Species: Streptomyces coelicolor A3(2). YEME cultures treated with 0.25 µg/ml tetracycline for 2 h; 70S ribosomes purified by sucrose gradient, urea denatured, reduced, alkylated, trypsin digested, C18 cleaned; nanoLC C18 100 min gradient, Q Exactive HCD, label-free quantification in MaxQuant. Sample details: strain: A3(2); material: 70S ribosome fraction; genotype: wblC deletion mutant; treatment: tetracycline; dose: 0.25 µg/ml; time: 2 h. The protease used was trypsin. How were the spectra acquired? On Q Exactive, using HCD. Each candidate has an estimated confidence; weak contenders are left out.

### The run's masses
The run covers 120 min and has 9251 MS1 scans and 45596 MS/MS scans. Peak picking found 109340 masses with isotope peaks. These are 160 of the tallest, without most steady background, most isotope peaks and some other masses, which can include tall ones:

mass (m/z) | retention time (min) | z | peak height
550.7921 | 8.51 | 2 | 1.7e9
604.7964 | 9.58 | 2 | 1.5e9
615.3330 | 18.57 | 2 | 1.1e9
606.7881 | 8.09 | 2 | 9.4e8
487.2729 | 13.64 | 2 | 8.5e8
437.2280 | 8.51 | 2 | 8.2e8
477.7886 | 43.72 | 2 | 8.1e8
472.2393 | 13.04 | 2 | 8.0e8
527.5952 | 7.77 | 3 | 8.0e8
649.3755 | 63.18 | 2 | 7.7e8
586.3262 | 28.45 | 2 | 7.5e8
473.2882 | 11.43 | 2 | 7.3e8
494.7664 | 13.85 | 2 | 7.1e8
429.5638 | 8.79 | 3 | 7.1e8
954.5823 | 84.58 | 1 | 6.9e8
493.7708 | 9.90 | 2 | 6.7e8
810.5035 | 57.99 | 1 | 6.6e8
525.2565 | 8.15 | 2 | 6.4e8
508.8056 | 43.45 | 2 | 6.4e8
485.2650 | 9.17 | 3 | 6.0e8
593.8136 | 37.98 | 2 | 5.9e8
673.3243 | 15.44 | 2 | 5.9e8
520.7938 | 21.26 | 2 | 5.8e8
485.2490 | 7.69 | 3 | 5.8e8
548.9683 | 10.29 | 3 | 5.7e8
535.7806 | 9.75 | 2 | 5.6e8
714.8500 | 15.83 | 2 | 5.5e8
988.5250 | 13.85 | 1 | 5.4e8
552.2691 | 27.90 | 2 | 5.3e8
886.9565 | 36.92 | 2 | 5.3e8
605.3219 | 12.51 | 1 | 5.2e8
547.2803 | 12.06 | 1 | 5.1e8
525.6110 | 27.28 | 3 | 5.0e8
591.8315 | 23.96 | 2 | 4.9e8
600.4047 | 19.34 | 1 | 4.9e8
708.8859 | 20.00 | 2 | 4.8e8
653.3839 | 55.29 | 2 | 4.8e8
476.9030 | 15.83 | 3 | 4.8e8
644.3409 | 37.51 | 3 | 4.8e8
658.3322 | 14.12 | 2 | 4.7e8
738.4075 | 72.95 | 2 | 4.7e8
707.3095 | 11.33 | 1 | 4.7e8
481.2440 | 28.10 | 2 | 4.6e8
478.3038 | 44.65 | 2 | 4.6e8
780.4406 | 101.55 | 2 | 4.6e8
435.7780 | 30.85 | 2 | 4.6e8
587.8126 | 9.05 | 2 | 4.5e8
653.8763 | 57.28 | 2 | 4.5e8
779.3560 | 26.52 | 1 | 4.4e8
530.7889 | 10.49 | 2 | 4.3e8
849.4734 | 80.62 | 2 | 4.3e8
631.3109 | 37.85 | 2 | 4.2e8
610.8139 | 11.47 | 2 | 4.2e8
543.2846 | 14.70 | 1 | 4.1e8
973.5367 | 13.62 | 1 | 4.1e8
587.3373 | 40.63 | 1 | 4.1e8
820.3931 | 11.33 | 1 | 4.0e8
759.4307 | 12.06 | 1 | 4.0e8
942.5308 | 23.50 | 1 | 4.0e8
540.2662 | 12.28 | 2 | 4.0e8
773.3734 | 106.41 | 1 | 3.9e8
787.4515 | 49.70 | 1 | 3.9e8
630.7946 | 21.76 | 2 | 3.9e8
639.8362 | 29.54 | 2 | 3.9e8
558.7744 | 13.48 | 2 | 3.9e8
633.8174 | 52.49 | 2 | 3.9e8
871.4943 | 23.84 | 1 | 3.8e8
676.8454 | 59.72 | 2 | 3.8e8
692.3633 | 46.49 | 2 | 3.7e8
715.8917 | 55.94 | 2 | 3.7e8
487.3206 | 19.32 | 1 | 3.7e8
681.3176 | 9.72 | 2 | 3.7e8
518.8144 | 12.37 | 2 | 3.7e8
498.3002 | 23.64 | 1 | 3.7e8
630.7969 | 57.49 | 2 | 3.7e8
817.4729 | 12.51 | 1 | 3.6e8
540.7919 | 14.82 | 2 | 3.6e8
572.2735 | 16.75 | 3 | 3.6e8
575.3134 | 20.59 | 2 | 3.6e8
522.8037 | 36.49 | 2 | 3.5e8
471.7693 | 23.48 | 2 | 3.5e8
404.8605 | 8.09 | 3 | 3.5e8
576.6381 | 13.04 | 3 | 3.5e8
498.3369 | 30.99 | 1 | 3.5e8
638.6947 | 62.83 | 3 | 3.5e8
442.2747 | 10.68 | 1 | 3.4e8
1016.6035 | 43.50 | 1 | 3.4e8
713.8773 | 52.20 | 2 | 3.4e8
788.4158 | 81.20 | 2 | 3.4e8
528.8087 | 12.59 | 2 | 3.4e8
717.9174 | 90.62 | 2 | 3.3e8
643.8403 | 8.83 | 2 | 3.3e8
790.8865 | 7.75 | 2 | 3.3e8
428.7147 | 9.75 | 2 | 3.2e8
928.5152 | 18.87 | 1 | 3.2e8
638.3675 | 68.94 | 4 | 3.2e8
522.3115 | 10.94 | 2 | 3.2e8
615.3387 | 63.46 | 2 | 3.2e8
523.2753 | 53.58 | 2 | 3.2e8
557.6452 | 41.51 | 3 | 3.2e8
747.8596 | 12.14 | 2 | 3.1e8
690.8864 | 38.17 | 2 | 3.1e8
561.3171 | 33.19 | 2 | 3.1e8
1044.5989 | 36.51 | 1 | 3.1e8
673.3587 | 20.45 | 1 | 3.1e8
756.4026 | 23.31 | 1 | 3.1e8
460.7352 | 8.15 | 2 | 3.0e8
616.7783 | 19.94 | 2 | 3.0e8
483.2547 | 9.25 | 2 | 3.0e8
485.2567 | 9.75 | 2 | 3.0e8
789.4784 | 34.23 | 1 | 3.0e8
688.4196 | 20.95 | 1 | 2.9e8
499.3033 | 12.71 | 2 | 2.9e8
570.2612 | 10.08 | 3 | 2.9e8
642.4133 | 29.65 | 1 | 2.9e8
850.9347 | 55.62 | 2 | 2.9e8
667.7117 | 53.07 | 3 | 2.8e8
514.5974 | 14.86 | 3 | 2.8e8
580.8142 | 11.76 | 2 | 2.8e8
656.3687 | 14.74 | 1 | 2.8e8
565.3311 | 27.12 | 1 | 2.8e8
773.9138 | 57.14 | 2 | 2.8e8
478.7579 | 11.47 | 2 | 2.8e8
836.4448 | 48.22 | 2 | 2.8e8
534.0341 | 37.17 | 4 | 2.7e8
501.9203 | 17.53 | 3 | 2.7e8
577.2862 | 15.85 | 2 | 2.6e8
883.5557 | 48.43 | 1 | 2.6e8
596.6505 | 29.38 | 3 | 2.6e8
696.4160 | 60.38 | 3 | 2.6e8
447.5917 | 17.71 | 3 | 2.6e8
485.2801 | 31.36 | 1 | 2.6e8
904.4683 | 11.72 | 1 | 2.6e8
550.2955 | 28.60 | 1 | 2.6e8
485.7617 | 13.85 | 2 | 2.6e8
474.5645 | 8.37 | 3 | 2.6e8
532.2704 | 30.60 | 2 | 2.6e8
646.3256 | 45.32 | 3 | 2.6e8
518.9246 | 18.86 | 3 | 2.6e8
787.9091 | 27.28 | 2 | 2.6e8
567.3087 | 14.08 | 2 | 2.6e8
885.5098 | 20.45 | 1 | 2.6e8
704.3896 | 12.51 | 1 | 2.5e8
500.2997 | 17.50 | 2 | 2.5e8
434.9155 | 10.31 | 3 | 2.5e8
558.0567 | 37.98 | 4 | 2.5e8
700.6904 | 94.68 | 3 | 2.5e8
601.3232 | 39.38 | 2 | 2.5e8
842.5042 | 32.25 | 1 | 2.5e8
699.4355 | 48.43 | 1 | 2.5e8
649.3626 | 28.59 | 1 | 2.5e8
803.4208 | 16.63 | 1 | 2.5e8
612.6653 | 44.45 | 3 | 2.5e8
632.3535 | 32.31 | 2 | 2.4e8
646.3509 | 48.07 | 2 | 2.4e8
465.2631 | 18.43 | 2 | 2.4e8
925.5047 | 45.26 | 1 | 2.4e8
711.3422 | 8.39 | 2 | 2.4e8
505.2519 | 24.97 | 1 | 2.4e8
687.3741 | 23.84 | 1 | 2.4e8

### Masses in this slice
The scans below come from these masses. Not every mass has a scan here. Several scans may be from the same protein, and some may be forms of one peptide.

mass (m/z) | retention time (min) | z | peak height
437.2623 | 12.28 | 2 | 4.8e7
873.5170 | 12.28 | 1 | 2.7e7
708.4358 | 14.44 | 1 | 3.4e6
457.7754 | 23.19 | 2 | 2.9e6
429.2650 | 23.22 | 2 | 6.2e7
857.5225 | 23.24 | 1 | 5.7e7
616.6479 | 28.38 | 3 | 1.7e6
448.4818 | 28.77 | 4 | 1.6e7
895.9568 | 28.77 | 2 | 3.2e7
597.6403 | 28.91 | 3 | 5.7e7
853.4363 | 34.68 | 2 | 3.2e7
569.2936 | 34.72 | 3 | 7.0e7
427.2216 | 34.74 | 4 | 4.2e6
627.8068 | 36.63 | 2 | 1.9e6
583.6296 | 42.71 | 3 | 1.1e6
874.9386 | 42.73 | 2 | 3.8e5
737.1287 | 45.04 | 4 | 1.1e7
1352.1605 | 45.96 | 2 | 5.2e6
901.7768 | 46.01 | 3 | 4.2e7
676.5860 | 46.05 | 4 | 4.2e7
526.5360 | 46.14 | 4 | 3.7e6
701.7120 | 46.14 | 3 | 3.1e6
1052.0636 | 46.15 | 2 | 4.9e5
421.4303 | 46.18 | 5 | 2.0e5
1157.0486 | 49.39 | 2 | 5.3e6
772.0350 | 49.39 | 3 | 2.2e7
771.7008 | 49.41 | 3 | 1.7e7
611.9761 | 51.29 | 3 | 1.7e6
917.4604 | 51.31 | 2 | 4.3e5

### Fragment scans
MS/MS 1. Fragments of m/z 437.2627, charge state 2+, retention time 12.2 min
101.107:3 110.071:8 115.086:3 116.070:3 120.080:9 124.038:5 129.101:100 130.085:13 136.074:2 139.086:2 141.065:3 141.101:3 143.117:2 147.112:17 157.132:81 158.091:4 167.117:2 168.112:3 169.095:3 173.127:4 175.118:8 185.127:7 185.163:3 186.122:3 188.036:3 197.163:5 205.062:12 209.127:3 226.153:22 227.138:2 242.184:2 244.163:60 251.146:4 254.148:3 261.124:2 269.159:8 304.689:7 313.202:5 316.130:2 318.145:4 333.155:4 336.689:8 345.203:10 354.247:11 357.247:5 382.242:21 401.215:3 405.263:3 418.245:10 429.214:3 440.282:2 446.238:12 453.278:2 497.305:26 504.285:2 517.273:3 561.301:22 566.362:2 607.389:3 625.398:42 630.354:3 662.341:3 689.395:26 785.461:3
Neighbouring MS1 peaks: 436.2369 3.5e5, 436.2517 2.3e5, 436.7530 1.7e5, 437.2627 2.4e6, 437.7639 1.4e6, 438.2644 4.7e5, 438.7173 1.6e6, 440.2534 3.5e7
ID: AIKGM(+15.99)LPK, probability 0.99
Protein: Large ribosomal subunit protein uL13 (rplM, Q53874)
Interpreted peaks:
mz,ion
147.112,y1
244.163,y2
357.247,y3
504.285,y4
561.301,y5
689.395,y6
345.203,y6^2
185.127,b2
517.273,b5
630.354,b6
129.101,y1-18
130.085,y1-17
226.153,y2-18
227.138,y2-17
440.282,y4-64
497.305,y5-64
625.398,y6-64
313.202,y6-64^2
336.689,y6-17^2
167.117,b2-18
453.278,b5-64
566.362,b6-64
157.132,a2
405.263,prec-64^2
318.145,internal-GM(+15.99)L
333.155,internal-KGM(+15.99)
446.238,internal-IKGM(+15.99)
101.107,imm(K)

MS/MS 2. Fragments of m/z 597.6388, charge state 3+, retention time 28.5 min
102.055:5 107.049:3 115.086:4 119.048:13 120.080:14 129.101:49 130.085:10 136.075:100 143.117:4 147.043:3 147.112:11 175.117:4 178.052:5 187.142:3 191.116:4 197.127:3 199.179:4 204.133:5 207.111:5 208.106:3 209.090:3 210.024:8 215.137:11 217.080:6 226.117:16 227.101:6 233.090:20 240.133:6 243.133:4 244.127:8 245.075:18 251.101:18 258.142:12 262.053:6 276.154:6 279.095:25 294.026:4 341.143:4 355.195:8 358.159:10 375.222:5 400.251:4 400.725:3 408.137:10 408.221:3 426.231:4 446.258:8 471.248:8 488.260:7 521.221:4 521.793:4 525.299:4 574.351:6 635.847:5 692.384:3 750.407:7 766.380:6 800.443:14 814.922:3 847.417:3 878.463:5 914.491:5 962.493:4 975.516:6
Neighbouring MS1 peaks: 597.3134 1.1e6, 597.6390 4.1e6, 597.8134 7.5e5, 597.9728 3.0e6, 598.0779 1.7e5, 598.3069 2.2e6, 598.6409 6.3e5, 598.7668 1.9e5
ID: YDELLDKNPEKAVEK, probability 0.99
Protein: Large ribosomal subunit protein uL13 (rplM, Q53874)
Interpreted peaks:
mz,ion
147.112,y1
276.154,y2
375.222,y3
446.258,y4
574.351,y5
800.443,y7
400.725,y7^2
914.491,y8
521.793,y9^2
635.847,y11^2
692.384,y12^2
279.095,b2
408.137,b3
521.221,b4
129.101,y1-18
130.085,y1-17
258.142,y2-18
251.101,a2
209.090,internal-PE-18
215.137,internal-EL-28
217.080,internal-DE-28
227.101,internal-PE
243.133,internal-EL
244.127,internal-DK
245.075,internal-DE
341.143,internal-NPE
355.195,internal-PEK
358.159,internal-DEL
426.231,internal-PEKA
525.299,internal-PEKAV
102.055,imm(E)
136.075,imm(Y)

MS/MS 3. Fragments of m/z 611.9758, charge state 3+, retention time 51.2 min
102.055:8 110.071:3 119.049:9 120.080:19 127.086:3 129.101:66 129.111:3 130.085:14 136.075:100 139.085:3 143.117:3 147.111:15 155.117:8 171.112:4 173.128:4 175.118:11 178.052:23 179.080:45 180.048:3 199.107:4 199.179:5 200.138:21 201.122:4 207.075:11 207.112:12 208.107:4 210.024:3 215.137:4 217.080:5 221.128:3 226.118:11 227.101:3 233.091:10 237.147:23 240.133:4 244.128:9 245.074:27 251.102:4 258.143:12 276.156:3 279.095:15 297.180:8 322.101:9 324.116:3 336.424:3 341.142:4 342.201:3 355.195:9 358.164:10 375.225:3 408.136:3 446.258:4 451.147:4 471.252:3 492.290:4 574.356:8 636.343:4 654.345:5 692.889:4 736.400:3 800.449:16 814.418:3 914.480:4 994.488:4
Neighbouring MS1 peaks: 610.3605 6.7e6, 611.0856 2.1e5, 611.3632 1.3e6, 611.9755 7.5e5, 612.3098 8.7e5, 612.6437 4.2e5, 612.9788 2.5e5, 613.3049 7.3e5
Against scan 2, the neutral mass is about 43.01 Da heavier. Recurring here: scan 2's y1, y2, y3, y4, y5, y7 and y8. Shifted by that mass: that scan's b2 to 322.101, b3 to 451.147.
ID: (+43.01)-YDELLDKNPEKAVEK, probability 0.90
Protein: Large ribosomal subunit protein uL13 (rplM, Q53874)
Interpreted peaks:
mz,ion
147.111,y1
276.156,y2
375.225,y3
446.258,y4
574.356,y5
800.449,y7
914.480,y8
814.418,y14^2
207.075,b1
322.101,b2
451.147,b3
129.101,y1-18
130.085,y1-17
258.143,y2-18
179.080,a1
341.142,internal-NPE
342.201,internal-LLD
355.195,internal-PEK
471.252,internal-LDKN
654.345,internal-PEKAVE
102.055,imm(E)
136.075,imm(Y)

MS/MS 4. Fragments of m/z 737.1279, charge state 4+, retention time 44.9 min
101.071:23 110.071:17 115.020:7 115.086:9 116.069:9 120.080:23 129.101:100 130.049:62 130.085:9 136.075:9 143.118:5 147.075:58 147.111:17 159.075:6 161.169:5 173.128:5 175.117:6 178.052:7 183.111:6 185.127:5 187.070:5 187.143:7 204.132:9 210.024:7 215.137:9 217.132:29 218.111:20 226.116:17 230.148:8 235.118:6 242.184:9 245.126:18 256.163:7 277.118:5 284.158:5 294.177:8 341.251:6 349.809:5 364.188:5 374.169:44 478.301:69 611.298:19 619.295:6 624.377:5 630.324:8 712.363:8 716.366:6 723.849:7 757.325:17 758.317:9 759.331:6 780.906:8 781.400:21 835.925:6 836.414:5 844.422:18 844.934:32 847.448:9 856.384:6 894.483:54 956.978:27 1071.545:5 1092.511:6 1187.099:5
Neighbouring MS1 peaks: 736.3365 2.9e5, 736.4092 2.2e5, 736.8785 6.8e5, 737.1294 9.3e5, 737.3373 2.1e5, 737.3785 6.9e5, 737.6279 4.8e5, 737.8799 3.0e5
ID: LKVYKGDQHPHGAQQPQPFEITQVAQ via the M+1 peak, probability 0.90
Protein: Large ribosomal subunit protein uL13 (rplM, Q53874)
Interpreted peaks:
mz,ion
147.075,y1
218.111,y2
242.184,b2
341.251,b3
716.366,b13^2
844.422,b15^2
956.978,b17^2
130.049,y1-17
835.925,b15-17^2
374.169,internal-PFE
712.363,internal-PQPFEI
101.071,imm(Q)
110.071,imm(H)
120.080,imm(F)
136.075,imm(Y)

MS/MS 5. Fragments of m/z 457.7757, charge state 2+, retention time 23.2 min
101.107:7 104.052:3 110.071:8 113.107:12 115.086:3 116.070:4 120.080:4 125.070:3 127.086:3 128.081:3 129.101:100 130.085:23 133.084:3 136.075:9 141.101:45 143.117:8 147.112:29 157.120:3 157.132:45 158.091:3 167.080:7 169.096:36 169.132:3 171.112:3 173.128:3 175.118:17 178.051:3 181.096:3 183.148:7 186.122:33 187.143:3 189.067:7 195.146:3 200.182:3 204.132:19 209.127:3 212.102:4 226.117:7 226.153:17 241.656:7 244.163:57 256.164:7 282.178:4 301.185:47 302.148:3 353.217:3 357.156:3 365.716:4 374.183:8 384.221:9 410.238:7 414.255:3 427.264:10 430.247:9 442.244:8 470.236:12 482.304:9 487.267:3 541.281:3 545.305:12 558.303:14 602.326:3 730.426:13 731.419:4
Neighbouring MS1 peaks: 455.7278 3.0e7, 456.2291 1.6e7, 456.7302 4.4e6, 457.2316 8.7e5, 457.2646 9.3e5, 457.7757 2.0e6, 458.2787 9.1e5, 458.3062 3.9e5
Compared with scan 1, the neutral mass is about 41.03 Da heavier. Recurring here: that scan's y1 and y2. Shifted by that mass, divided by the ion's charge: scan 1's b5 to 558.303, y4 to 545.305 (y5 here), y6 to 730.426, y6^2 to 365.716.
ID: AIK(+57.02)GMLPK, probability 0.70
Protein: Large ribosomal subunit protein uL13 (rplM, Q53874), if the peptide is right
Interpreted peaks:
mz,ion
147.112,y1
244.163,y2
545.305,y5
730.426,y6
365.716,y6^2
427.264,b4
558.303,b5
129.101,y1-18
130.085,y1-17
226.153,y2-18
353.217,b3-17
410.238,b4-17
541.281,b5-17
157.132,a2
302.148,internal-GML
374.183,internal-K(+57.02)GM
487.267,internal-IK(+57.02)GM
101.107,imm(K)
104.052,imm(M)

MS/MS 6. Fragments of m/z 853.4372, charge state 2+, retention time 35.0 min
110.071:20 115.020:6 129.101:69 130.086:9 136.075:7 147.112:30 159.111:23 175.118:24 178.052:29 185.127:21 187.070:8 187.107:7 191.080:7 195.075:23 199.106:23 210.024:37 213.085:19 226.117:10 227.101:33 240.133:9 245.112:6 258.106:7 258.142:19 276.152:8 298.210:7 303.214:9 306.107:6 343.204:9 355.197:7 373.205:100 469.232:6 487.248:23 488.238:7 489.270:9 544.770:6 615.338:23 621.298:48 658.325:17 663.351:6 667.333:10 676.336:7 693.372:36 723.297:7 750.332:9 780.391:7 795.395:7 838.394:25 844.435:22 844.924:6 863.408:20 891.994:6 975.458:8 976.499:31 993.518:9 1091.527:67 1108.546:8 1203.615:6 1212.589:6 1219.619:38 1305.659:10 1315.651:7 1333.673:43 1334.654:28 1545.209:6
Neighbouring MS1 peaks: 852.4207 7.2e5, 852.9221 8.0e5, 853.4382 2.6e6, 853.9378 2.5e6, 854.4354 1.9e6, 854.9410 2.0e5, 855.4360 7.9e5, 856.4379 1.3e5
ID: SVRYDELLDKNPEK, probability 0.99
Protein: Large ribosomal subunit protein uL13 (rplM, Q53874)
Interpreted peaks:
mz,ion
147.112,y1
276.152,y2
373.205,y3
487.248,y4
615.338,y5
187.107,b2
343.204,b3
621.298,b5
750.332,b6
863.408,b7
976.499,b8
1091.527,b9
1219.619,b10
1333.673,b11
667.333,b11^2
780.391,b13^2
129.101,y1-18
130.086,y1-17
258.142,y2-18
355.197,y3-18
469.232,y4-18
1315.651,b11-18
658.325,b11-18^2
159.111,a2
844.435,prec-18^2
844.924,prec-17^2
199.106,internal-PE-28
227.101,internal-PE
136.075,imm(Y)

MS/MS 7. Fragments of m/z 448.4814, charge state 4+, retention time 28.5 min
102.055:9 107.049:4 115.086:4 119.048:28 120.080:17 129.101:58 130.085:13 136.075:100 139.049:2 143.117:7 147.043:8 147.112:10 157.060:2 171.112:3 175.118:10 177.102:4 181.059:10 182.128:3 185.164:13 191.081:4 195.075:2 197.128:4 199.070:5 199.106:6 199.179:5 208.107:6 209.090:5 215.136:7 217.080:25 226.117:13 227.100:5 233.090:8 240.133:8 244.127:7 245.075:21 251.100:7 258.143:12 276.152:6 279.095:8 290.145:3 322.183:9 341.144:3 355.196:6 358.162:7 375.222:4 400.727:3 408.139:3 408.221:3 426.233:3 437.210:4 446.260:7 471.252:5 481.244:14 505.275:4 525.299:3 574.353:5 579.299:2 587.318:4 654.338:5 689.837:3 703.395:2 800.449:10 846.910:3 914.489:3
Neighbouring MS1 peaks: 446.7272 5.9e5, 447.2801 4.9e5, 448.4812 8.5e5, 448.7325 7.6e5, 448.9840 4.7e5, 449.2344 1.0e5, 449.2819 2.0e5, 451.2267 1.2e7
The same neutral mass as scan 2, in a different charge state and at about the same time. The peaks in common include scan 2's y1, y2, y3, y4, y5, y7, y7^2 and y8.
ID: YDELLDKNPEKAVEK, probability 0.99
Protein: Large ribosomal subunit protein uL13 (rplM, Q53874)
Interpreted peaks:
mz,ion
147.112,y1
276.152,y2
375.222,y3
446.260,y4
574.353,y5
703.395,y6
800.449,y7
400.727,y7^2
914.489,y8
279.095,b2
408.139,b3
129.101,y1-18
130.085,y1-17
258.143,y2-18
251.100,a2
341.144,internal-NPE
355.196,internal-PEK
358.162,internal-DEL
426.233,internal-PEKA
471.252,internal-LDKN
525.299,internal-PEKAV
654.338,internal-PEKAVE
102.055,imm(E)
136.075,imm(Y)

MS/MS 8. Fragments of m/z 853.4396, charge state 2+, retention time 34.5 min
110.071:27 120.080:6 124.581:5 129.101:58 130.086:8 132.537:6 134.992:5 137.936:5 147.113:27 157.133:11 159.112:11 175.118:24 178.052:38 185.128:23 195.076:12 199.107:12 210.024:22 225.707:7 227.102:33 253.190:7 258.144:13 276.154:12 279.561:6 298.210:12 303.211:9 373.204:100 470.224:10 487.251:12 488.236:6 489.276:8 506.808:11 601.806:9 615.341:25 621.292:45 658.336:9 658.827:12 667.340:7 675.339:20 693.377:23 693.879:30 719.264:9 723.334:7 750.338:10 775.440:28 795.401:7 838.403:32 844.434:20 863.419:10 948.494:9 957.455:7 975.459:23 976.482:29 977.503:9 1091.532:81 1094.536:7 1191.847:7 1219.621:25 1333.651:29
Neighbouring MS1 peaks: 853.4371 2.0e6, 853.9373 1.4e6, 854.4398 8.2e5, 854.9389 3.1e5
The same precursor as scan 6. Recurring here: scan 6's b10, b11, b11^2, y1, y2, y3, y4 and y5.
ID: SVRYDELLDKNPEK, probability 0.99
Protein: Large ribosomal subunit protein uL13 (rplM, Q53874)
Interpreted peaks:
mz,ion
147.113,y1
276.154,y2
373.204,y3
487.251,y4
615.341,y5
621.292,b5
750.338,b6
863.419,b7
1091.532,b9
1219.621,b10
1333.651,b11
667.340,b11^2
129.101,y1-18
130.086,y1-17
258.144,y2-18
470.224,y4-17
601.806,b10-17^2
658.336,b11-18^2
658.827,b11-17^2
159.112,a2
844.434,prec-18^2
199.107,internal-PE-28
227.102,internal-PE

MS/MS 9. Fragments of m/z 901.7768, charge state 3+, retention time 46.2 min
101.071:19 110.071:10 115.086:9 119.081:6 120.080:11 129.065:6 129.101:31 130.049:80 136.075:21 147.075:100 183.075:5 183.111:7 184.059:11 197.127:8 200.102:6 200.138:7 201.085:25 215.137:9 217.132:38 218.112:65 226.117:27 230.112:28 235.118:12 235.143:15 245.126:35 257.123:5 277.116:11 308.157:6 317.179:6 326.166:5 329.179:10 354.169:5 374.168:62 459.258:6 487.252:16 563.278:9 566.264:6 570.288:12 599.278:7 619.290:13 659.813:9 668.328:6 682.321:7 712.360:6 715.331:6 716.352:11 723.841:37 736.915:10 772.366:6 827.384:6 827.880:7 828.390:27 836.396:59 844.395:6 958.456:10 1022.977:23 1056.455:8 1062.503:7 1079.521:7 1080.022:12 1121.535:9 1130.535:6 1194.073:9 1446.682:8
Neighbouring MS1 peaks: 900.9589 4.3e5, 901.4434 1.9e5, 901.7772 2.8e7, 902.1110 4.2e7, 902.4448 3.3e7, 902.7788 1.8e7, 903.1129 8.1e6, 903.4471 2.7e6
ID: VYKGDQHPHGAQQPQPFEITQVAQ, probability 0.99
Protein: Large ribosomal subunit protein uL13 (rplM, Q53874)
Interpreted peaks:
mz,ion
147.075,y1
218.112,y2
317.179,y3
563.278,b5
828.390,b7
1062.503,b9
659.813,b12^2
1446.682,b13
723.841,b13^2
772.366,b14^2
836.396,b15^2
958.456,b17^2
1022.977,b18^2
1079.521,b19^2
1194.073,b21^2
129.065,y1-18
130.049,y1-17
200.102,y2-18
201.085,y2-17
245.126,b2-18
715.331,b13-17^2
827.384,b15-18^2
827.880,b15-17^2
1121.535,b20-17^2
235.143,a2
197.127,internal-IT-18
215.137,internal-IT
226.117,internal-QP
230.112,internal-TQ
235.118,internal-HP
257.123,internal-QQ
277.116,internal-FE
329.179,internal-TQV
374.168,internal-PFE
487.252,internal-PFEI
599.278,internal-PQPFE
619.290,internal-PHGAQQ
712.360,internal-PQPFEI
716.352,internal-PFEITQ
101.071,imm(Q)
110.071,imm(H)
120.080,imm(F)
136.075,imm(Y)
1080.022,b19^2 isotope

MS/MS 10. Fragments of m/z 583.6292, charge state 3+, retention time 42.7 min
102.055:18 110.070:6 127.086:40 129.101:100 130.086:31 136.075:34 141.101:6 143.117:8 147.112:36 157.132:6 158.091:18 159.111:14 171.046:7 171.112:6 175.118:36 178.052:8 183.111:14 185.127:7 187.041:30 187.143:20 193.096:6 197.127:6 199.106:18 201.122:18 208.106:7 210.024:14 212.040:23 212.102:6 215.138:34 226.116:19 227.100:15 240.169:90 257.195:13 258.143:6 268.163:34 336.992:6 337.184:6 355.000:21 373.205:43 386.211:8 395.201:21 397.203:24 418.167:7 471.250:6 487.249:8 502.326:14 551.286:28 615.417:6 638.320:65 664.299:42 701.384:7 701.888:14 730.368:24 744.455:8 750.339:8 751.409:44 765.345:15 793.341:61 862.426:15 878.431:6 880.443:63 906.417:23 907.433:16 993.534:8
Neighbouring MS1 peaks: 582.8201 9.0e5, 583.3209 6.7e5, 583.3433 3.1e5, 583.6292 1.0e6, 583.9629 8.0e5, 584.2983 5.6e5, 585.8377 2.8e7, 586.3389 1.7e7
Relative to scan 8, this peptide measures about 43.00 Da heavier. The peaks in common include scan 8's y1, y3 and y4. Moved by the same mass: that scan's b5 to 664.299, b6 to 793.341, b7 to 906.417.
ID: (+43.01)-SVRYDELLDKNPEK, probability 0.85
Protein: Large ribosomal subunit protein uL13 (rplM, Q53874)
Interpreted peaks:
mz,ion
147.112,y1
373.205,y3
487.249,y4
730.368,y6
386.211,b3
664.299,b5
793.341,b6
906.417,b7
129.101,y1-18
130.086,y1-17
258.143,y2-18
212.102,b2-18
765.345,a6
878.431,a7
471.250,internal-LDKN
102.055,imm(E)
136.075,imm(Y)

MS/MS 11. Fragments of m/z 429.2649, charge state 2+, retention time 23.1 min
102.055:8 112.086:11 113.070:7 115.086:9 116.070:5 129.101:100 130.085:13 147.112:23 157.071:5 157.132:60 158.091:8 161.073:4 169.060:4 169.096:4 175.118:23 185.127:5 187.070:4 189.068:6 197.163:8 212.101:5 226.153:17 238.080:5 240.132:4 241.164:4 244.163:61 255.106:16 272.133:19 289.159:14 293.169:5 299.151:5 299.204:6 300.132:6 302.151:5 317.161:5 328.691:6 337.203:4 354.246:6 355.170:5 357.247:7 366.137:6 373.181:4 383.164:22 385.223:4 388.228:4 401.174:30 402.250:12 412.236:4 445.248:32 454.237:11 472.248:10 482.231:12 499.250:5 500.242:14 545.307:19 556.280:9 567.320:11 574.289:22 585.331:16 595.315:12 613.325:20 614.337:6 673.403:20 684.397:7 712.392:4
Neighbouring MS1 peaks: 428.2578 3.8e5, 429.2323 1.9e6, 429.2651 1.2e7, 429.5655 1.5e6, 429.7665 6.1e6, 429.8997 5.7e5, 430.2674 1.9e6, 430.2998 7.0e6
Relative to scan 1, this peptide measures about 16.00 Da lighter. Shared peaks include that scan's b2, y1, y2 and y3. Shifted by that mass, divided by the ion's charge: scan 1's y5 to 545.307, y6 to 673.403, y6^2 to 337.203.
ID: AIKGMLPK, probability 0.98
Protein: Large ribosomal subunit protein uL13 (rplM, Q53874)
Interpreted peaks:
mz,ion
147.112,y1
244.163,y2
357.247,y3
545.307,y5
673.403,y6
337.203,y6^2
185.127,b2
129.101,y1-18
130.085,y1-17
226.153,y2-18
328.691,y6-17^2
157.132,a2
299.204,internal-IKG
302.151,internal-GML
317.161,internal-KGM

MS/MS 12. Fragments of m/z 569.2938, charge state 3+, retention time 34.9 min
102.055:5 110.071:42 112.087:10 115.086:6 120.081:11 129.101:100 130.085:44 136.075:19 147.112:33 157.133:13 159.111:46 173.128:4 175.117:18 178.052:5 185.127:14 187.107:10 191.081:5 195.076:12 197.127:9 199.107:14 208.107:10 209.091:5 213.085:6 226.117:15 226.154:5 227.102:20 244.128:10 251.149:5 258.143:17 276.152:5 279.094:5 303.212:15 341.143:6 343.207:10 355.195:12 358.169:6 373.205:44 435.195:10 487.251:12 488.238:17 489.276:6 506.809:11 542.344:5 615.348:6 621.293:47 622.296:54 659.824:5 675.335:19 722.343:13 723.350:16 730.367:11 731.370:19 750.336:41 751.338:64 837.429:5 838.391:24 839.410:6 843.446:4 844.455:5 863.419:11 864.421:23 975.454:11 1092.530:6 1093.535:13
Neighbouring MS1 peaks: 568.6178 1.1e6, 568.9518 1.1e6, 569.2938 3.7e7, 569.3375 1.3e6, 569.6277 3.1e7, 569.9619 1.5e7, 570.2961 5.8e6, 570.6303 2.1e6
The same neutral mass as scan 6, in a different charge state and at about the same time. Recurring here: that scan's b5, b6, b7, y1, y2, y3, y4 and y5.
ID: SVRYDELLDKNPEK, probability 0.99
Protein: Large ribosomal subunit protein uL13 (rplM, Q53874)
Interpreted peaks:
mz,ion
147.112,y1
276.152,y2
373.205,y3
487.251,y4
244.128,y4^2
615.348,y5
730.367,y6
843.446,y7
187.107,b2
343.207,b3
621.293,b5
750.336,b6
863.419,b7
129.101,y1-18
130.085,y1-17
258.143,y2-18
355.195,y3-18
159.111,a2
722.343,a6
341.143,internal-NPE
358.169,internal-DKN
435.195,internal-RYD
102.055,imm(E)
112.087,imm(R-17)
136.075,imm(Y)

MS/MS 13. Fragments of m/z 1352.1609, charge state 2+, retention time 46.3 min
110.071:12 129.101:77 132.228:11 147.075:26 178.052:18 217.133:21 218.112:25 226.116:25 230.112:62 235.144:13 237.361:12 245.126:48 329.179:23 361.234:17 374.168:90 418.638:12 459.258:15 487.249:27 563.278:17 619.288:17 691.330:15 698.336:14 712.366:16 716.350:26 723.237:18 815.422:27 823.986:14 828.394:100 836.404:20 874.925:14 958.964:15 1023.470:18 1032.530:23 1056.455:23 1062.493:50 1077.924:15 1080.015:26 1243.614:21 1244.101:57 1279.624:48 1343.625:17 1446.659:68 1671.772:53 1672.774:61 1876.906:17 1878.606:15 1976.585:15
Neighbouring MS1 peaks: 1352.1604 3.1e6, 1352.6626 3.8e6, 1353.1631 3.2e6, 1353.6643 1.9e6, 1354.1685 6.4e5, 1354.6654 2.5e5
The same neutral mass as scan 9, in a different charge state and at about the same time. Shared peaks include that scan's b5, b7, b9, b13, b15^2, y1 and y2.
ID: VYKGDQHPHGAQQPQPFEITQVAQ, probability 0.90
Protein: Large ribosomal subunit protein uL13 (rplM, Q53874)
Interpreted peaks:
mz,ion
147.075,y1
218.112,y2
1032.530,y9
563.278,b5
691.330,b6
828.394,b7
1062.493,b9
1446.659,b13
1671.772,b15
836.404,b15^2
1243.614,b22^2
245.126,b2-18
235.144,a2
1343.625,prec-17^2
329.179,internal-TQV
374.168,internal-PFE
487.249,internal-PFEI
619.288,internal-PHGAQQ
712.366,internal-PQPFEI
110.071,imm(H)
1672.774,b15 isotope

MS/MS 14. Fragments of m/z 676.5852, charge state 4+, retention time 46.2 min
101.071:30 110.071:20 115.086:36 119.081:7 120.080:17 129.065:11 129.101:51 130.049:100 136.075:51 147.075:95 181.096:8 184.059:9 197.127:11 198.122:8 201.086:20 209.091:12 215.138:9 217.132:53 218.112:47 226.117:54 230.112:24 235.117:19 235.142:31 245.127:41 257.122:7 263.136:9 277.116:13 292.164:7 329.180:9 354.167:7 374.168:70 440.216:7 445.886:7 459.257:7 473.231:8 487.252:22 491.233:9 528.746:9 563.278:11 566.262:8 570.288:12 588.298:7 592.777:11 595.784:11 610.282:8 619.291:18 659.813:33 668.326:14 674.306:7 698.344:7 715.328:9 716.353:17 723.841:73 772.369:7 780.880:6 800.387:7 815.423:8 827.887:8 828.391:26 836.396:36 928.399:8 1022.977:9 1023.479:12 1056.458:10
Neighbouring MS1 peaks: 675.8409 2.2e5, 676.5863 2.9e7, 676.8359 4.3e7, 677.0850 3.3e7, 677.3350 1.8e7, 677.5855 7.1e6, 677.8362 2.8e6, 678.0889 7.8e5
The same neutral mass as scan 9, at another charge and at about the same time. Shared peaks include scan 9's b7, b12^2, b13^2, b14^2, b15^2, b18^2, y1 and y2.
ID: VYKGDQHPHGAQQPQPFEITQVAQ, probability 0.90
Protein: Large ribosomal subunit protein uL13 (rplM, Q53874)
Interpreted peaks:
mz,ion
147.075,y1
218.112,y2
263.136,b2
563.278,b5
828.391,b7
595.784,b11^2
659.813,b12^2
723.841,b13^2
772.369,b14^2
836.396,b15^2
1022.977,b18^2
129.065,y1-18
130.049,y1-17
201.086,y2-17
245.127,b2-18
674.306,b6-17
715.328,b13-17^2
827.887,b15-17^2
235.142,a2
197.127,internal-IT-18
198.122,internal-QP-28
215.138,internal-IT
226.117,internal-QP
230.112,internal-TQ
235.117,internal-HP
257.122,internal-QQ
277.116,internal-FE
292.164,internal-YK
329.180,internal-TQV
374.168,internal-PFE
487.252,internal-PFEI
491.233,internal-PHGAQ
588.298,internal-PFEIT
619.291,internal-PHGAQQ
716.353,internal-PFEITQ
101.071,imm(Q)
110.071,imm(H)
120.080,imm(F)
136.075,imm(Y)
1023.479,b18^2 isotope

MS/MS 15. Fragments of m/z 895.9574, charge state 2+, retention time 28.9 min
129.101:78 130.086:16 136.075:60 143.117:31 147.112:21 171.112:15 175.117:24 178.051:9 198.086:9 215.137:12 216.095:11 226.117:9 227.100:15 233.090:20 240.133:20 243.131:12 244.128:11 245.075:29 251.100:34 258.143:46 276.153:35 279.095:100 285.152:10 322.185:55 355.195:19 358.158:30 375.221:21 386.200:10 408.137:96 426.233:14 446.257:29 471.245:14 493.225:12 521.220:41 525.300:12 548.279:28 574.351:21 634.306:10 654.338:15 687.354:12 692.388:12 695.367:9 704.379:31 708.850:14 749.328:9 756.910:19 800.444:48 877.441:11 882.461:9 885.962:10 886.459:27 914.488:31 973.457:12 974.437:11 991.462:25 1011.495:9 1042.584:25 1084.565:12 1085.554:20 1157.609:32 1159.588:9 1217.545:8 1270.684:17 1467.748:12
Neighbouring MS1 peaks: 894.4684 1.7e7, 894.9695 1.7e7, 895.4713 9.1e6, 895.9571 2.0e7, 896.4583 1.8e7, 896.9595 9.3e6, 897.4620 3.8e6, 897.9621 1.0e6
The same neutral mass as scan 7, at another charge and at about the same time. The peaks in common include that scan's b3, y1, y2, y3, y4, y5, y7 and y8.
ID: YDELLDKNPEKAVEK, probability 0.99
Protein: Large ribosomal subunit protein uL13 (rplM, Q53874)
Interpreted peaks:
mz,ion
147.112,y1
276.153,y2
375.221,y3
446.257,y4
574.351,y5
800.444,y7
914.488,y8
1042.584,y9
1157.609,y10
1270.684,y11
692.388,y12^2
756.910,y13^2
279.095,b2
408.137,b3
521.220,b4
634.306,b5
749.328,b6
991.462,b8
708.850,b12^2
129.101,y1-18
130.086,y1-17
258.143,y2-18
973.457,b8-18
974.437,b8-17
251.100,a2
493.225,a4
215.137,internal-EL-28
227.100,internal-PE
243.131,internal-EL
244.128,internal-DK
245.075,internal-DE
355.195,internal-PEK
358.158,internal-DEL
426.233,internal-PEKA
471.245,internal-DELL
525.300,internal-PEKAV
654.338,internal-PEKAVE
136.075,imm(Y)
Apparently also in the isolation window: GINTQVVKEDRPEFR (2+, m/z 894.47): b2 171.112, y1 175.117, b3 285.152, y2 322.185, b4 386.200, y4 548.279, y5 704.379

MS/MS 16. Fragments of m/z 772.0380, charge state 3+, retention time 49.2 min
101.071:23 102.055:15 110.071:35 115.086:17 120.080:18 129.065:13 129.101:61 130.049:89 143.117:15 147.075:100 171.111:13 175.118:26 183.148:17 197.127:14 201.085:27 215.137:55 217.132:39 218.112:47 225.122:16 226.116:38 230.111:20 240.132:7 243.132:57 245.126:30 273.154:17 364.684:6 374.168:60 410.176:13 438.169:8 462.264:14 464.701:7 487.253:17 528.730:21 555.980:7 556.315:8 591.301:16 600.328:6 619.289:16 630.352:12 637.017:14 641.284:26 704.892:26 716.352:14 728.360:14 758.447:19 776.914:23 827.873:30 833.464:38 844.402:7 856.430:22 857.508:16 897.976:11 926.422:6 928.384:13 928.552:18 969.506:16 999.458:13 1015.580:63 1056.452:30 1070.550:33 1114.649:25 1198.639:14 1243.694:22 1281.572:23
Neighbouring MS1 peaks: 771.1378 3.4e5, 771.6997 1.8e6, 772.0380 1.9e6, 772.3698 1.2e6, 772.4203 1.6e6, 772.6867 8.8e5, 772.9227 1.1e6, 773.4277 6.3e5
ID: GDQHPHGAQQPQPFEITQVAQ via the M+1 peak, probability 0.85
Protein: Large ribosomal subunit protein uL13 (rplM, Q53874)
Interpreted peaks:
mz,ion
147.075,y1
218.112,y2
438.169,b4
464.701,b9^2
1056.452,b10
528.730,b10^2
1281.572,b12
641.284,b12^2
827.873,b15^2
129.065,y1-18
130.049,y1-17
201.085,y2-17
926.422,b17-17^2
410.176,a4
374.168,internal-PFE
487.253,internal-PFEI
619.289,internal-PHGAQQ
716.352,internal-PFEITQ
101.071,imm(Q)
102.055,imm(E)
110.071,imm(H)
120.080,imm(F)

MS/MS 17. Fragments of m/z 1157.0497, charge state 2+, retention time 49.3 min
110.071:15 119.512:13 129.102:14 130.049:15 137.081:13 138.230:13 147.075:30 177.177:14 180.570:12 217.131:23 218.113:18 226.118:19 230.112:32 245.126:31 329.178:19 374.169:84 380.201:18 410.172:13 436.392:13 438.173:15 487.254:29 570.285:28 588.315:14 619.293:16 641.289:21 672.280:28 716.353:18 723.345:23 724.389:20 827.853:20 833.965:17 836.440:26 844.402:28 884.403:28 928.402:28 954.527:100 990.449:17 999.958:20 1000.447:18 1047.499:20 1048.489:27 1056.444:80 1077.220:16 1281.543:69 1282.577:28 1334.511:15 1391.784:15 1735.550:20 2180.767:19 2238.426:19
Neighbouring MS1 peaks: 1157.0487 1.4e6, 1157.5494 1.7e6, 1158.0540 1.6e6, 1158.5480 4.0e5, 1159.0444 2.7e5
Compared with scan 13, the neutral mass is about 390.22 Da lighter. Shared peaks include scan 13's y1 and y2. Moved by the same mass, divided by the ion's charge: scan 13's b7 to 438.173 (b4 here), b9 to 672.280 (b6 here), b13 to 1056.444 (b10 here), b15 to 1281.543 (b12 here), b15^2 to 641.289 (b12^2 here).
ID: GDQHPHGAQQPQPFEITQVAQ, probability 0.90
Protein: Large ribosomal subunit protein uL13 (rplM, Q53874)
Interpreted peaks:
mz,ion
147.075,y1
218.113,y2
438.173,b4
672.280,b6
928.402,b9
1056.444,b10
1281.543,b12
641.289,b12^2
827.853,b15^2
884.403,b16^2
1048.489,b19^2
130.049,y1-17
990.449,b18-17^2
329.178,internal-TQV
374.169,internal-PFE
487.254,internal-PFEI
619.293,internal-PHGAQQ
716.353,internal-PFEITQ
110.071,imm(H)

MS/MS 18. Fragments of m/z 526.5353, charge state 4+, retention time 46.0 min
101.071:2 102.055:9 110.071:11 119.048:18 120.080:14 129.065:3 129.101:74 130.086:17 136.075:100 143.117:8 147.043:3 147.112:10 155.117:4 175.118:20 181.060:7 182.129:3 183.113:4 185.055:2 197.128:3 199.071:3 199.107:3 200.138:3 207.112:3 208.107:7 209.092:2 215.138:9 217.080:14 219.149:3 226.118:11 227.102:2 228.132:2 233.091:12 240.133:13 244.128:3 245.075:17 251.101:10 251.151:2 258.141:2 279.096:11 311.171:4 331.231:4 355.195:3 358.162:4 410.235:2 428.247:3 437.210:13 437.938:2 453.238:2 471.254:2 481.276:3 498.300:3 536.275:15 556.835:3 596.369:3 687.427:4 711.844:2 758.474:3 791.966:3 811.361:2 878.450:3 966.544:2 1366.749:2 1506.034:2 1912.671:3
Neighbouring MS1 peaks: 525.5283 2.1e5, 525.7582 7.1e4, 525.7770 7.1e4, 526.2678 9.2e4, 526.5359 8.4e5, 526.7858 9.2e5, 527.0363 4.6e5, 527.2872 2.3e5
Relative to scan 15, this peptide measures about 312.21 Da heavier. Recurring here: that scan's b2 and y1. Moved by the same mass: that scan's y4 to 758.474 (y7 here).
ID: YDELLDKNPEKAVEKAIK, probability 0.90
Protein: Large ribosomal subunit protein uL13 (rplM, Q53874)
Interpreted peaks:
mz,ion
147.112,y1
331.231,y3
758.474,y7
556.835,y10^2
279.096,b2
129.101,y1-18
130.086,y1-17
251.101,a2
355.195,internal-PEK
358.162,internal-DEL
428.247,internal-EKAV
471.254,internal-LDKN
102.055,imm(E)
136.075,imm(Y)

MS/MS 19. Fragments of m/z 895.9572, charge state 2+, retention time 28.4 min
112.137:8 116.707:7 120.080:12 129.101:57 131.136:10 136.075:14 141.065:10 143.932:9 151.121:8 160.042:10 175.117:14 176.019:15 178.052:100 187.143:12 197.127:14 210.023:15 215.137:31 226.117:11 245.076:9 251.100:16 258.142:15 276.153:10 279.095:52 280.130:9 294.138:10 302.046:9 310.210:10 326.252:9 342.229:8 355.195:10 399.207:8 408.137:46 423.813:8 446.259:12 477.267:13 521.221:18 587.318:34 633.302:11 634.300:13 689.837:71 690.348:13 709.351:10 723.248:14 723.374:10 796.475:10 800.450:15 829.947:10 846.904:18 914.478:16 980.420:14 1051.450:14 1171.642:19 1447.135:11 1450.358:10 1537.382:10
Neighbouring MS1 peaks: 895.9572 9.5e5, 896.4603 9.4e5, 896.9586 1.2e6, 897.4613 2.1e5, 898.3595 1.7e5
Same precursor as scan 15. Recurring here: scan 15's b2, b3, b4, b5, y2, y4, y7 and y8.
ID: YDELLDKNPEKAVEK, probability 0.99
Protein: Large ribosomal subunit protein uL13 (rplM, Q53874)
Interpreted peaks:
mz,ion
276.153,y2
446.259,y4
800.450,y7
914.478,y8
279.095,b2
408.137,b3
521.221,b4
634.300,b5
129.101,y1-18
258.142,y2-18
251.100,a2
355.195,internal-PEK
136.075,imm(Y)

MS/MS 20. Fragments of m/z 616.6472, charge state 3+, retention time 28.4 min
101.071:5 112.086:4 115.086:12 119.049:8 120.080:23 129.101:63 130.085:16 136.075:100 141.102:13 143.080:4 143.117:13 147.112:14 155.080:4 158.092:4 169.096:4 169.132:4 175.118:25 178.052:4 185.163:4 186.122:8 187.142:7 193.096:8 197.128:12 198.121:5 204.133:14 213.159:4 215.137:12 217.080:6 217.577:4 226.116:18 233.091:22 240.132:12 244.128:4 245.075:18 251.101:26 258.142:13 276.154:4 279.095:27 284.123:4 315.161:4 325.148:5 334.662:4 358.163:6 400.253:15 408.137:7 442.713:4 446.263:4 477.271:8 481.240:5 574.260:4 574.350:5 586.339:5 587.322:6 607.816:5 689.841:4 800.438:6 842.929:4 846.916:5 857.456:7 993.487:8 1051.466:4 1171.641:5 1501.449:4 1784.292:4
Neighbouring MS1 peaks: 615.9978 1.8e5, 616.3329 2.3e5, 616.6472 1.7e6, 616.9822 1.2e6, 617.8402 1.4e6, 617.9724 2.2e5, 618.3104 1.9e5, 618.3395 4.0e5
Compared with scan 15, the neutral mass is about 57.02 Da heavier. The peaks in common include scan 15's b2, b3, y1, y2, y4, y5 and y7.
ID: YDELLDK(+57.02)NPEKAVEK, probability 0.50 / YDELLDKNPE(+57.02)KAVEK, probability 0.10 / YDELLD(+57.02)KNPEKAVEK, probability 0.10
Too few site-determining ions to place the modification firmly.
Protein: Large ribosomal subunit protein uL13 (rplM, Q53874), if the peptide is right
Interpreted peaks (best match):
mz,ion
147.112,y1
276.154,y2
446.263,y4
574.350,y5
800.438,y7
607.816,y10^2
842.929,y14^2
279.095,b2
408.137,b3
129.101,y1-18
130.085,y1-17
258.142,y2-18
251.101,a2
136.075,imm(Y)

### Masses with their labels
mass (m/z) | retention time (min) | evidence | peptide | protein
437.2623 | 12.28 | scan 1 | AIKGM(+15.99)LPK | rplM
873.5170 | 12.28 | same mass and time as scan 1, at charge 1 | AIKGM(+15.99)LPK | rplM
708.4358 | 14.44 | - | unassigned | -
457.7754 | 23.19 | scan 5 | AIK(+57.02)GMLPK (uncertain) | rplM, if the peptide is right
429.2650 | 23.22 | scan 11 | AIKGMLPK | rplM
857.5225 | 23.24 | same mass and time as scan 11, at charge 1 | AIKGMLPK | rplM
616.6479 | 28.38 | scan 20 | YDELLDK(+57.02)NPEKAVEK (uncertain) | rplM, if the peptide is right
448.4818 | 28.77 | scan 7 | YDELLDKNPEKAVEK | rplM
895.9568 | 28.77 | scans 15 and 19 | YDELLDKNPEKAVEK | rplM
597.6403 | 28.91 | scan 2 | YDELLDKNPEKAVEK | rplM
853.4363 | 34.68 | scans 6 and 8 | SVRYDELLDKNPEK | rplM
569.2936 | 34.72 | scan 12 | SVRYDELLDKNPEK | rplM
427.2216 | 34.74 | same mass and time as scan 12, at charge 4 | SVRYDELLDKNPEK | rplM
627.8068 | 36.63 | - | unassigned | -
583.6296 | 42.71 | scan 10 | (+43.01)-SVRYDELLDKNPEK | rplM
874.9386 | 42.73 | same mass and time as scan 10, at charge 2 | (+43.01)-SVRYDELLDKNPEK | rplM
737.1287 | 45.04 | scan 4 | LKVYKGDQHPHGAQQPQPFEITQVAQ via the M+1 peak | rplM
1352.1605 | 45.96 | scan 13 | VYKGDQHPHGAQQPQPFEITQVAQ | rplM
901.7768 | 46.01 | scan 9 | VYKGDQHPHGAQQPQPFEITQVAQ | rplM
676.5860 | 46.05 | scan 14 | VYKGDQHPHGAQQPQPFEITQVAQ | rplM
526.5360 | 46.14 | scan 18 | YDELLDKNPEKAVEKAIK | rplM
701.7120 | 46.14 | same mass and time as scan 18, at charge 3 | YDELLDKNPEKAVEKAIK | rplM
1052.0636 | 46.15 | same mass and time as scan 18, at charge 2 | YDELLDKNPEKAVEKAIK | rplM
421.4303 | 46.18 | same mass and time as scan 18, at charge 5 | YDELLDKNPEKAVEKAIK | rplM
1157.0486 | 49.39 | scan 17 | GDQHPHGAQQPQPFEITQVAQ | rplM
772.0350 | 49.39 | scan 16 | GDQHPHGAQQPQPFEITQVAQ via the M+1 peak | rplM
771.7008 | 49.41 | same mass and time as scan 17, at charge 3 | GDQHPHGAQQPQPFEITQVAQ | rplM
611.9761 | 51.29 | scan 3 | (+43.01)-YDELLDKNPEKAVEK | rplM
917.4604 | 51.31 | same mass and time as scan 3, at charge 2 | (+43.01)-YDELLDKNPEKAVEK | rplM

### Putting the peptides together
- Scans 1, 2, 3, 4, 6, 7, 8, 9, 10, 11, 12, 13, 14, 15, 16, 17, 18 and 19: 7 peptides of Large ribosomal subunit protein uL13 (rplM, Q53874). These scans cover residues 86-111 and 122-147 of its 147 residues. Scans 5 and 20 may belong here too.